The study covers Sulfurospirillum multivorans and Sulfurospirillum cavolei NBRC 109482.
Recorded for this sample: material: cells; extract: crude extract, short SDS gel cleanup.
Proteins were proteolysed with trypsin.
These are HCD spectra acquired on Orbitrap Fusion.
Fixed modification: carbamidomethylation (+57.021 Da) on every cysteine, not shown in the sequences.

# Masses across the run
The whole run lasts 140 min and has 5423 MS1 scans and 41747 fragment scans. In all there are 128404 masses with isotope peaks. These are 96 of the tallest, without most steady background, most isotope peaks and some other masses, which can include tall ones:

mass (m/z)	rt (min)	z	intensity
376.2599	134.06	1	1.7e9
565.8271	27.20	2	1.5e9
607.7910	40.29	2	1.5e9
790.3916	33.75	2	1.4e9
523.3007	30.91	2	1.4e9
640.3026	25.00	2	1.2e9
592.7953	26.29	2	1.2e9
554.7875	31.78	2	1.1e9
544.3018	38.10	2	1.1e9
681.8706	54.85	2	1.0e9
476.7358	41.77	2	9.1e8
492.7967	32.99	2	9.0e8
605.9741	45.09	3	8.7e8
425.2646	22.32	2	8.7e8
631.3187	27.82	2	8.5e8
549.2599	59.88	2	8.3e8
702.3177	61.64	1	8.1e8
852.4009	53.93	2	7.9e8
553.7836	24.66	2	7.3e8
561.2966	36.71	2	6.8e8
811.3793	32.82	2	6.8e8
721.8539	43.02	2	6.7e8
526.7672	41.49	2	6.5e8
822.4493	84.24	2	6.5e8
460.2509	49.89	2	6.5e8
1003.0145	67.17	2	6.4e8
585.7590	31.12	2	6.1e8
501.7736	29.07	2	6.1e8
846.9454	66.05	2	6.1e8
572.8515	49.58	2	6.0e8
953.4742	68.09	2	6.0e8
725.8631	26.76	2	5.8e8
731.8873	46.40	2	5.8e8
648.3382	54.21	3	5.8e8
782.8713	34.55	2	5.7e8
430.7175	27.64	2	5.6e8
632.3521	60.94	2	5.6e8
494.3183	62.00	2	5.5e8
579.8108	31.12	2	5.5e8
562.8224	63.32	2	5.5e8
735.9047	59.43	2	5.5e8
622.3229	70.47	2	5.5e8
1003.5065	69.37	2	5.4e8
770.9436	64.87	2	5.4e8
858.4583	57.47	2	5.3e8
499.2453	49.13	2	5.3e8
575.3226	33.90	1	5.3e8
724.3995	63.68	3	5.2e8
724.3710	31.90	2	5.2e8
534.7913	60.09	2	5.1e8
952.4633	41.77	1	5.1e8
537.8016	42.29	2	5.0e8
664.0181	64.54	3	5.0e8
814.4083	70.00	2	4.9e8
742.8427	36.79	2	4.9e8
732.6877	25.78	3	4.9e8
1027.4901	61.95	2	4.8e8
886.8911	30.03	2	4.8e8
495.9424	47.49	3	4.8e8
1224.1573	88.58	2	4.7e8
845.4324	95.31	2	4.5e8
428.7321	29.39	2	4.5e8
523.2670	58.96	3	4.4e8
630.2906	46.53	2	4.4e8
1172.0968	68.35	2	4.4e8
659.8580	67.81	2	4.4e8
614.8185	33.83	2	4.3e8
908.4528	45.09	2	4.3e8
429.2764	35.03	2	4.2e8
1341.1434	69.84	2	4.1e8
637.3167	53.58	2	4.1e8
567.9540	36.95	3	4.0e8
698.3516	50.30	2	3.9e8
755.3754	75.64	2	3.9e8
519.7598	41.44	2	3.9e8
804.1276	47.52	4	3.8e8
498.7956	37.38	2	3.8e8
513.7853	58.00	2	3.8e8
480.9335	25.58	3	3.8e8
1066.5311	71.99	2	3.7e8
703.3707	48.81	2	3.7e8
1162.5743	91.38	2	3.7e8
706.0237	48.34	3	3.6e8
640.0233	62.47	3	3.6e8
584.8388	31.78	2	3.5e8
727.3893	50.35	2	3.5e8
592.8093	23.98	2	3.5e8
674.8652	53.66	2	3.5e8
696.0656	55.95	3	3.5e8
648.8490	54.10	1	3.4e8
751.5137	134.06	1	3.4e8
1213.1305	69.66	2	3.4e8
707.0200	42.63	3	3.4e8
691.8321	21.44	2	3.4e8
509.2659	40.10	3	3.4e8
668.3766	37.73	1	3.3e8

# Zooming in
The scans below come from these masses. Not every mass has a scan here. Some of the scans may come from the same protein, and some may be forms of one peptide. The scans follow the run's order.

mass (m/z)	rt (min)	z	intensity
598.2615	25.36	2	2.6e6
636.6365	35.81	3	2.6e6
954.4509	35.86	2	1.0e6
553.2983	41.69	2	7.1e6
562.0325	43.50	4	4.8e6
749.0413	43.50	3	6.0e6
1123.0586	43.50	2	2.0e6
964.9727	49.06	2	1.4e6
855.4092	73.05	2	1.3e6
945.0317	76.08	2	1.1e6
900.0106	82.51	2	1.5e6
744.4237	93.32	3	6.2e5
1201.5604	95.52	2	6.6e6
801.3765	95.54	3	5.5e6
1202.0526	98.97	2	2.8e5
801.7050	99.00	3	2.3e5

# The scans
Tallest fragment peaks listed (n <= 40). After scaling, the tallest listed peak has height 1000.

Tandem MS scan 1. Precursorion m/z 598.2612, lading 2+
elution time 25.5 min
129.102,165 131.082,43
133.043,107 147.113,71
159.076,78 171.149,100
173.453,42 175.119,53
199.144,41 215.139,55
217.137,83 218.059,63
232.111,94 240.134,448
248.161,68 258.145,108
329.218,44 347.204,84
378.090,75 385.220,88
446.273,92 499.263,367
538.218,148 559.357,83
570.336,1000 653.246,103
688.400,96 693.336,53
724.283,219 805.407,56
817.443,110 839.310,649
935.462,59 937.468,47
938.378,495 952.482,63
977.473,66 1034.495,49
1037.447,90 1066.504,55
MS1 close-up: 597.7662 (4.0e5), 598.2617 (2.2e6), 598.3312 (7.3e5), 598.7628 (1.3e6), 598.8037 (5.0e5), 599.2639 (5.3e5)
Assignments: 817.443 [y7], 133.043 [a1], 688.400 [y6], 446.273 [y4], 347.204 [y3], 559.357 [y5], 378.090 [b3], 977.473 [y8], 218.059 [b2], 175.119 [y1], 1034.495 [y9]
Candidate peptides:
1. CGCEEIVATR with an M+1 precursor (90%)
Protein: Replication restart protein PriA (priA, A0AA86APH5)

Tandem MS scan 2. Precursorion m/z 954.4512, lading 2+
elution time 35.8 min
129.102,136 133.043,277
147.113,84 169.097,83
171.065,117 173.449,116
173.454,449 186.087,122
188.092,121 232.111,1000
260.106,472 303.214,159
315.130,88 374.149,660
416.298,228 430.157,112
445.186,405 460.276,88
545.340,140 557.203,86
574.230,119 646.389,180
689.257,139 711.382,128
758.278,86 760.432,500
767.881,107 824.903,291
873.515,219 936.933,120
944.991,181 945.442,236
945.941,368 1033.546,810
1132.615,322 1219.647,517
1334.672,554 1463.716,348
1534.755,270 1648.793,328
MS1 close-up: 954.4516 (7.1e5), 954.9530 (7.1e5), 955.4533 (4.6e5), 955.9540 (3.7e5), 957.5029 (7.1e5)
Assignments: 232.111 [a2], 1033.546 [y8], 374.149 [b3], 1334.672 [y11], 1219.647 [y10], 760.432 [y6], 260.106 [b2], 445.186 [b4], 945.941 [precursor-NH3 2+], 1463.716 [y12], 1648.793 [y14], 1132.615 [y9], 824.903 [y14 2+], 133.043 [a1], 1534.755 [y13], 945.442 [precursor-H2O 2+], 416.298 [y3], 873.515 [y7], 646.389 [y5], 303.214 [y2], 545.340 [y4], 689.257 [b6], 129.102 [y1-H2O], 186.087 [internal NA], 574.230 [b5], 430.157 [internal NAED], 767.881 [y13 2+], 315.130 [internal NAE], 557.203 [b5-NH3], 758.278 [b7-H2O], 147.113 [y1]
Candidate peptides:
1. CVNAEDSVCINTEIRK (99%)
Protein: Branched-chain amino acid binding protein, LivJ-like (SMUL_2131, A0AA86AN70)

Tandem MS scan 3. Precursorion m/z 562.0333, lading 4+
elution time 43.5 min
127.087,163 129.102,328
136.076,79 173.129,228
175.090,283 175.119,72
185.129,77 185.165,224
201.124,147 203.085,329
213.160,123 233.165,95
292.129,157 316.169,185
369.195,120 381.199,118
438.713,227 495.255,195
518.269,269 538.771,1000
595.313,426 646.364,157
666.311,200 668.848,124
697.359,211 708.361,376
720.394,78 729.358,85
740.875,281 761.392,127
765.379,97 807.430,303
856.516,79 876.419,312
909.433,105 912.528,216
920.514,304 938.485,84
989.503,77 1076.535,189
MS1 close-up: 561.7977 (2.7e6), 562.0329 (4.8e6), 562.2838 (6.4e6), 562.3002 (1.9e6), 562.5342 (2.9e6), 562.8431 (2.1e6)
Assignments: 538.771 [y10 2+], 595.313 [y11 2+], 876.419 [y8], 740.875 [y14 2+], 518.269 [y5], 173.129 [internal IS-CO], 438.713 [y8 2+], 697.359 [y13 2+], 666.311 [b6], 495.255 [y9 2+], 1076.535 [y10], 646.364 [y6], 292.129 [internal SGF], 201.124 [internal IS], 761.392 [y7], 668.848 [y12 2+], 381.199 [y7 2+], 909.433 [b9], 765.379 [b7], 136.076 [immonium Y], 989.503 [y9], 175.119 [y1]
Candidate peptides:
1. TSKYEGVSGFISIDDKGNATR (99%)
Protein: Branched-chain amino acid binding protein, LivJ-like (SMUL_2131, A0AA86AN70)

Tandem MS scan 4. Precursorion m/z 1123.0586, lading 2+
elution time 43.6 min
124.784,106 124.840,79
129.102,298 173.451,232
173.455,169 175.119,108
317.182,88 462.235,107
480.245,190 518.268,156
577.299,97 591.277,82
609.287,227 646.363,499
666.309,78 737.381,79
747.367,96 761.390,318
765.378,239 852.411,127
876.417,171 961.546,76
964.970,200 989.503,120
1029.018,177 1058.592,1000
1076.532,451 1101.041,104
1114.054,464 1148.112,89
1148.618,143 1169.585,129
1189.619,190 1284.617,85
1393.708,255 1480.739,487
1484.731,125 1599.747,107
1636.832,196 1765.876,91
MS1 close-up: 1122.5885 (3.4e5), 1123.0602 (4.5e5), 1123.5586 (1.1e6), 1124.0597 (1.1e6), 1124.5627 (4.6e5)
The same neutral mass as scan 3, at another charge and at about the same time. Shared peaks include that scan's b7, y1, y5, y6, y7, y8, y9 and y10.
Assignments: 646.363 [y6], 1480.739 [y14], 1114.054 [precursor-H2O 2+], 1076.532 [y10], 761.390 [y7], 1393.708 [y13], 765.378 [b7], 609.287 [b5], 964.970 [y18 2+], 1636.832 [y16], 480.245 [b4], 1189.619 [y11], 1029.018 [y19 2+], 876.417 [y8], 518.268 [y5], 1169.585 [b11], 852.411 [b8], 1484.731 [b14], 989.503 [y9], 175.119 [y1], 462.235 [b4-H2O], 1599.747 [b15], 747.367 [b7-H2O], 1765.876 [y17], 317.182 [b3], 591.277 [b5-H2O], 737.381 [a7], 666.309 [b6]
Candidate peptides:
1. TSKYEGVSGFISIDDKGNATR (99%)
Protein: Branched-chain amino acid binding protein, LivJ-like (SMUL_2131, A0AA86AN70)

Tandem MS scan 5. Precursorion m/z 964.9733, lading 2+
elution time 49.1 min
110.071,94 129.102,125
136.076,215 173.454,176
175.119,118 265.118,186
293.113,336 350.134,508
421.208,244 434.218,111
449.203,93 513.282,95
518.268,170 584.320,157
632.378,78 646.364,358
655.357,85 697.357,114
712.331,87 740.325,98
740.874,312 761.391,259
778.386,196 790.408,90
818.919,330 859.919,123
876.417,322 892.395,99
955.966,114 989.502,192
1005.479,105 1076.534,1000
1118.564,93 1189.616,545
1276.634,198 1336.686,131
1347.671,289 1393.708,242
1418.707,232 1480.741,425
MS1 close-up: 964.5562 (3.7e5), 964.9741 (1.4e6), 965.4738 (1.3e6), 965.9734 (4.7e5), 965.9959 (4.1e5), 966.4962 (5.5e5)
Relative to scan 4, this peptide measures about 316.17 Da lighter. The peaks in common include scan 4's y6, y7, y8, y9, y10, y11, y13 and y14. Shifted by that mass: scan 4's b5 to 293.113 (b2 here), b6 to 350.134 (b3 here), b7 to 449.203 (b4 here).
Assignments: 1076.534 [y10], 1189.616 [y11], 350.134 [b3], 1480.741 [y14], 646.364 [y6], 293.113 [b2], 818.919 [y16 2+], 876.417 [y8], 740.874 [y14 2+], 761.391 [y7], 421.208 [a4], 1393.708 [y13], 136.076 [immonium Y], 989.502 [y9], 265.118 [a2], 518.268 [y5], 1336.686 [y12], 175.119 [y1], 697.357 [y13 2+], 955.966 [precursor-H2O 2+], 740.325 [b7], 449.203 [b4], 790.408 [y15 2+], 712.331 [a7]
Candidate peptides:
1. YEGVSGFISIDDKGNATR (99%)
Protein: Branched-chain amino acid binding protein, LivJ-like (SMUL_2131, A0AA86AN70)

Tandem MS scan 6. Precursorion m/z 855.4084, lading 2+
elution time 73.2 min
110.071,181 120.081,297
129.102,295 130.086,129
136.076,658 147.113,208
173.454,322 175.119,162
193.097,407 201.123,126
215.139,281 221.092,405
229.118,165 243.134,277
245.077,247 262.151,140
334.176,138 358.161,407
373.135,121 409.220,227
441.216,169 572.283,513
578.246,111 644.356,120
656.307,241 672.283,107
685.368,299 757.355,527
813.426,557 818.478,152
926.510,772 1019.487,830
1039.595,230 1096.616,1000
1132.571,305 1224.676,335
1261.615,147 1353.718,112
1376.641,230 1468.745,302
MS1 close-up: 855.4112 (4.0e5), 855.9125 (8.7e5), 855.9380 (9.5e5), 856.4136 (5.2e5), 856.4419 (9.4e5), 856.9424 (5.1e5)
Assignments: 1019.487 [y8], 136.076 [immonium Y], 757.355 [y6], 193.097 [a2], 221.092 [b2], 1132.571 [y9], 129.102 [y1-H2O], 656.307 [y5], 1376.641 [y11], 147.113 [y1], 441.216 [y3], 1261.615 [y10], 334.176 [b3], 130.086 [y1-NH3], 578.246 [b5]
Candidate peptides:
1. GYLDELYVTSQYMK (99%)
Protein: Glycosyltransferase (SMUL_3184, A0AA86E0V7)
Probable second peptide in the scan: IEDEQGLLQIYFSR (2+, m/z 855.94): 175.119 [y1], 243.134 [b2], 262.151 [y2], 358.161 [b3], 409.220 [y3], 572.283 [y4], 672.283 [b6], 685.368 [y5], 813.426 [y6], 926.510 [y7], 1039.595 [y8], 1096.616 [y9], 1224.676 [y10], 1353.718 [y11], 1468.745 [y12]

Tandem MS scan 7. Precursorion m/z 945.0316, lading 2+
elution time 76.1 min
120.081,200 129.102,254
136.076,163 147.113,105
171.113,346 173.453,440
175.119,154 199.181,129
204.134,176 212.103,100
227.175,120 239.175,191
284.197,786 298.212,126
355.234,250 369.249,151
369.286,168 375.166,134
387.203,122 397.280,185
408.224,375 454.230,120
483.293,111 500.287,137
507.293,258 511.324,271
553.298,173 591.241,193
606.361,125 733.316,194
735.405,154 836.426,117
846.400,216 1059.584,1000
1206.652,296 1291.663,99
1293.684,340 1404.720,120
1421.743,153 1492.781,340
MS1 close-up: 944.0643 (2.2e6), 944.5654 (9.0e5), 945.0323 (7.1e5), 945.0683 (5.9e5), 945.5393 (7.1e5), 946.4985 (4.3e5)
Assignments: 1059.584 [y10], 284.197 [b3], 408.224 [y4], 171.113 [b2], 1293.684 [y12], 1492.781 [y14], 1206.652 [y11], 507.293 [y5], 129.102 [y1-H2O], 120.081 [immonium F], 397.280 [b4], 204.134 [y2], 553.298 [internal PQVEV], 369.286 [a4], 735.405 [y7], 1421.743 [y13], 369.249 [internal ALIA], 199.181 [internal LI-CO], 298.212 [internal ALI], 606.361 [y6], 1404.720 [y13-NH3], 454.230 [internal PQVE], 227.175 [internal LI], 147.113 [y1]
Candidate peptides:
1. VALIAQSFPQVEVVGFGK (99%)
Protein: Replication restart protein PriA (priA, A0AA86APH5)

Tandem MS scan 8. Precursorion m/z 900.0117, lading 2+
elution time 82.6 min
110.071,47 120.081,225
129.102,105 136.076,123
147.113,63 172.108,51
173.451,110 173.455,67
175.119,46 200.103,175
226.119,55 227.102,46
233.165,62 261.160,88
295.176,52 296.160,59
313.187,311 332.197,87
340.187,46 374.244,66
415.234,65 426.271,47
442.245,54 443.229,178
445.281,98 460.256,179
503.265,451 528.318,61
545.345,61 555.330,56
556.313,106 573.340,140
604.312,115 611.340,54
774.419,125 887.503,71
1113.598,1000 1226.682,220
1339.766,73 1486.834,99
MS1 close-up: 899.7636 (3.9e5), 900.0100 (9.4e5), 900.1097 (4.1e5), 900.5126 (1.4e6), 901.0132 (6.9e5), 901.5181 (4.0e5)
Assignments: 1113.598 [y10], 503.265 [y4], 313.187 [b3], 120.081 [immonium F], 1226.682 [y11], 460.256 [b4], 443.229 [b4-NH3], 200.103 [b2], 573.340 [b5], 774.419 [y7], 604.312 [y5], 556.313 [b5-NH3], 129.102 [y1-H2O], 1486.834 [y13], 445.281 [internal AIFL], 261.160 [internal IF], 332.197 [internal AIF], 1339.766 [y12], 887.503 [y8], 374.244 [internal IFL], 147.113 [y1], 233.165 [internal IF-CO], 545.345 [a5], 296.160 [b3-NH3], 555.330 [b5-H2O], 226.119 [internal PQ], 611.340 [internal PEIGLT], 442.245 [b4-H2O], 295.176 [b3-H2O], 172.108 [a2], 340.187 [internal LPE], 227.102 [internal PE]
Candidate peptides:
1. QAIFLLPEIGLTPQMK (99%)
Protein: Replication restart protein PriA (priA, A0AA86APH5)

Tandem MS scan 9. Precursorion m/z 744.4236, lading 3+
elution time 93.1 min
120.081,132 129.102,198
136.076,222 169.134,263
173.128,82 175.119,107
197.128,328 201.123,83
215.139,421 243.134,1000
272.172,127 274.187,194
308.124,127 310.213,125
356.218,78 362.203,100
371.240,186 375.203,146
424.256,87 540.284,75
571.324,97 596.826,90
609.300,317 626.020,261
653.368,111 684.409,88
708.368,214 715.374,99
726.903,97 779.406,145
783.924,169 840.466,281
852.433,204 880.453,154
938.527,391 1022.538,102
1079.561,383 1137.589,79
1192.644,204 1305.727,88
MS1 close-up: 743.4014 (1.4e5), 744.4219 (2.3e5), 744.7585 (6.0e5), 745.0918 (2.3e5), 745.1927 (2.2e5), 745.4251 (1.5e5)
Assignments: 243.134 [b2], 215.139 [a2], 938.527 [y17 2+], 1079.561 [y10], 197.128 [internal PV], 840.466 [y15 2+], 169.134 [internal PV-CO], 626.020 [y17 3+], 1192.644 [y11], 852.433 [y7], 371.240 [y3], 783.924 [y14 2+], 375.203 [internal INF], 120.081 [immonium F], 272.172 [y2], 310.213 [internal IPV], 653.368 [y12 2+], 175.119 [y1], 1022.538 [y9], 715.374 [y6], 571.324 [internal PVINF], 726.903 [y13 2+], 596.826 [y11 2+], 684.409 [internal PVINFL], 1305.727 [y12], 424.256 [internal PVIN], 356.218 [b3], 540.284 [y10 2+]
Candidate peptides:
1. LEIPVINFLLGGIHTQDVPR (99%)
Protein: Glycosyltransferase (SMUL_3184, A0AA86E0V7)

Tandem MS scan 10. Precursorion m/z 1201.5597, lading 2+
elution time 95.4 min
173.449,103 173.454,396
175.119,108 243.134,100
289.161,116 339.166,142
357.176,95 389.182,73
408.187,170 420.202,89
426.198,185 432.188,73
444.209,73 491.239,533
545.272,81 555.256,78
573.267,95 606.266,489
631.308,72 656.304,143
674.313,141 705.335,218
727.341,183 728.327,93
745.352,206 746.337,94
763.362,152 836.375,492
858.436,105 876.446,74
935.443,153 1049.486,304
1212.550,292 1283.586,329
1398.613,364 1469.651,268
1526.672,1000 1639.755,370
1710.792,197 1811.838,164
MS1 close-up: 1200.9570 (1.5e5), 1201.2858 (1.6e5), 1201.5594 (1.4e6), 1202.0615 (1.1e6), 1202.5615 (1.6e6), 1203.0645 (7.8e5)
Assignments: 1526.672 [y14], 491.239 [y4], 836.375 [y7], 606.266 [y5], 1639.755 [y15], 1398.613 [y12], 1283.586 [y11], 1049.486 [y9], 1212.550 [y10], 1469.651 [y13], 705.335 [y6], 745.352 [b7-H2O], 1710.792 [y16], 426.198 [b4-H2O], 1811.838 [y17], 935.443 [y8], 763.362 [b7], 339.166 [b3-H2O], 674.313 [b6-H2O], 289.161 [y2], 175.119 [y1], 858.436 [b8-H2O], 243.134 [b2], 573.267 [b5-H2O], 357.176 [b3], 746.337 [b7-NH3], 420.202 [y3], 876.446 [b8], 444.209 [b4]
Candidate peptides:
1. ELNSFTALGADAYNVMVDAMNR (99%)
Protein: Branched-chain amino acid binding protein, LivJ-like (SMUL_2131, A0AA86AN70)

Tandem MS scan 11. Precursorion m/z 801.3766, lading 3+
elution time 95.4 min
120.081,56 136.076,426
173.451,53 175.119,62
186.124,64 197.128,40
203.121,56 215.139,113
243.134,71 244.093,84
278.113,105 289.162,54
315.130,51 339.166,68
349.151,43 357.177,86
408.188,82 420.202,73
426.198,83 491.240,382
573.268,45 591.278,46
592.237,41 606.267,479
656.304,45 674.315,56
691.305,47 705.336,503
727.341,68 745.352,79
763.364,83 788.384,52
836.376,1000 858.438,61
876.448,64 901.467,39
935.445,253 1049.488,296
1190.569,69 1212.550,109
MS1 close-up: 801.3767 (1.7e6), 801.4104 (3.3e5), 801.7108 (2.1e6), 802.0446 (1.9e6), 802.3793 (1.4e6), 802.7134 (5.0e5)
Same neutral mass as scan 10, in a different charge state and at about the same time. The peaks in common include scan 10's y3, y4, y5, y6, y7, y8, y9 and y10.
Assignments: 836.376 [y7], 705.336 [y6], 606.267 [y5], 136.076 [immonium Y], 491.240 [y4], 1049.488 [y9], 935.445 [y8], 215.139 [a2], 1212.550 [y10], 278.113 [internal YN], 357.177 [b3], 244.093 [internal GAD], 763.364 [b7], 426.198 [b4-H2O], 745.352 [b7-H2O], 420.202 [y3], 243.134 [b2], 1190.569 [b12], 339.166 [b3-H2O], 876.448 [b8], 175.119 [y1], 858.438 [b8-H2O], 674.315 [b6-H2O], 120.081 [immonium F], 289.162 [y2], 315.130 [internal GADA], 591.278 [b5], 573.268 [b5-H2O], 349.151 [internal NSF]
Candidate peptides:
1. ELNSFTALGADAYNVMVDAMNR (99%)
Protein: Branched-chain amino acid binding protein, LivJ-like (SMUL_2131, A0AA86AN70)

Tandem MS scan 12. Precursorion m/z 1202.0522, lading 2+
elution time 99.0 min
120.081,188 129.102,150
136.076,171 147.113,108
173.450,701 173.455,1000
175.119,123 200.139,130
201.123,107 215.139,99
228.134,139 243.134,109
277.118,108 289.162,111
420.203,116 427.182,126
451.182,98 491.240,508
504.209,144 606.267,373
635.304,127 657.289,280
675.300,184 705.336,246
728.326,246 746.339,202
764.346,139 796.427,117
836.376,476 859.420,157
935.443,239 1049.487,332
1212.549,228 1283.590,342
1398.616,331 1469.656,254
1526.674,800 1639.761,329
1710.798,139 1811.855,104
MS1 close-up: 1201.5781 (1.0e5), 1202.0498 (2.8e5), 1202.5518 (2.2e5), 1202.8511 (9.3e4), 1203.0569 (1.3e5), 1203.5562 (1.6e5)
Against scan 11, this peptide measures about 0.98 Da heavier. Shared peaks include that scan's y3, y4, y5, y6, y7, y8, y9 and y10. Shifted by that mass: scan 11's b7 to 764.346.
Assignments: 1526.674 [y14], 491.240 [y4], 836.376 [y7], 606.267 [y5], 1283.590 [y11], 1049.487 [y9], 1398.616 [y12], 1639.761 [y15], 1469.656 [y13], 705.336 [y6], 935.443 [y8], 1212.549 [y10], 746.339 [b7-H2O], 120.081 [immonium F], 675.300 [b6-H2O], 136.076 [immonium Y], 859.420 [b8-H2O], 1710.798 [y16], 764.346 [b7], 427.182 [b4-H2O], 175.119 [y1], 420.203 [y3], 289.162 [y2], 243.134 [b2], 1811.855 [y17], 215.139 [a2], 451.182 [internal N(deam)SFT]
Candidate peptides:
1. ELN(deam)SFTALGADAYNVMVDAMNR (90%)
Protein: Branched-chain amino acid binding protein, LivJ-like (SMUL_2131, A0AA86AN70)

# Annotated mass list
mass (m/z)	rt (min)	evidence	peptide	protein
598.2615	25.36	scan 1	CGCEEIVATR with an M+1 precursor	priA
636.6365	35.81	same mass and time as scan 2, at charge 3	CVNAEDSVCINTEIRK	Branched-chain amino acid binding protein, LivJ-like (A0AA86AN70)
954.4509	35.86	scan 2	CVNAEDSVCINTEIRK	Branched-chain amino acid binding protein, LivJ-like (A0AA86AN70)
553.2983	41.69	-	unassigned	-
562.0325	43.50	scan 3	TSKYEGVSGFISIDDKGNATR	Branched-chain amino acid binding protein, LivJ-like (A0AA86AN70)
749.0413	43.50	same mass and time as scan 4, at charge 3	TSKYEGVSGFISIDDKGNATR	Branched-chain amino acid binding protein, LivJ-like (A0AA86AN70)
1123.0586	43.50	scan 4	TSKYEGVSGFISIDDKGNATR	Branched-chain amino acid binding protein, LivJ-like (A0AA86AN70)
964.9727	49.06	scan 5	YEGVSGFISIDDKGNATR	Branched-chain amino acid binding protein, LivJ-like (A0AA86AN70)
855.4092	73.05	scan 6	GYLDELYVTSQYMK	Glycosyltransferase (A0AA86E0V7)
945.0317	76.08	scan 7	VALIAQSFPQVEVVGFGK	priA
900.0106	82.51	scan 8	QAIFLLPEIGLTPQMK	priA
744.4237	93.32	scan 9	LEIPVINFLLGGIHTQDVPR	Glycosyltransferase (A0AA86E0V7)
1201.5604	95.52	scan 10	ELNSFTALGADAYNVMVDAMNR	Branched-chain amino acid binding protein, LivJ-like (A0AA86AN70)
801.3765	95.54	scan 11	ELNSFTALGADAYNVMVDAMNR	Branched-chain amino acid binding protein, LivJ-like (A0AA86AN70)
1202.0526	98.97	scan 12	ELN(deam)SFTALGADAYNVMVDAMNR	Branched-chain amino acid binding protein, LivJ-like (A0AA86AN70)
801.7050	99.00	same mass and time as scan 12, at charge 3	ELN(deam)SFTALGADAYNVMVDAMNR	Branched-chain amino acid binding protein, LivJ-like (A0AA86AN70)

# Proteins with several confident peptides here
- Scans 1, 7 and 8: 3 peptides of Replication restart protein PriA (priA, A0AA86APH5). These scans cover residues 155-170, 376-385 and 548-565 of its 611 residues.
- Scans 2, 3, 4, 5, 10, 11 and 12: 4 peptides of Branched-chain amino acid binding protein, LivJ-like (SMUL_2131, A0AA86AN70). These scans cover residues 294-352 of its 372 residues.
- Scans 6 and 9: 2 peptides of Glycosyltransferase (SMUL_3184, A0AA86E0V7). These scans cover residues 189-222 of its 351 residues.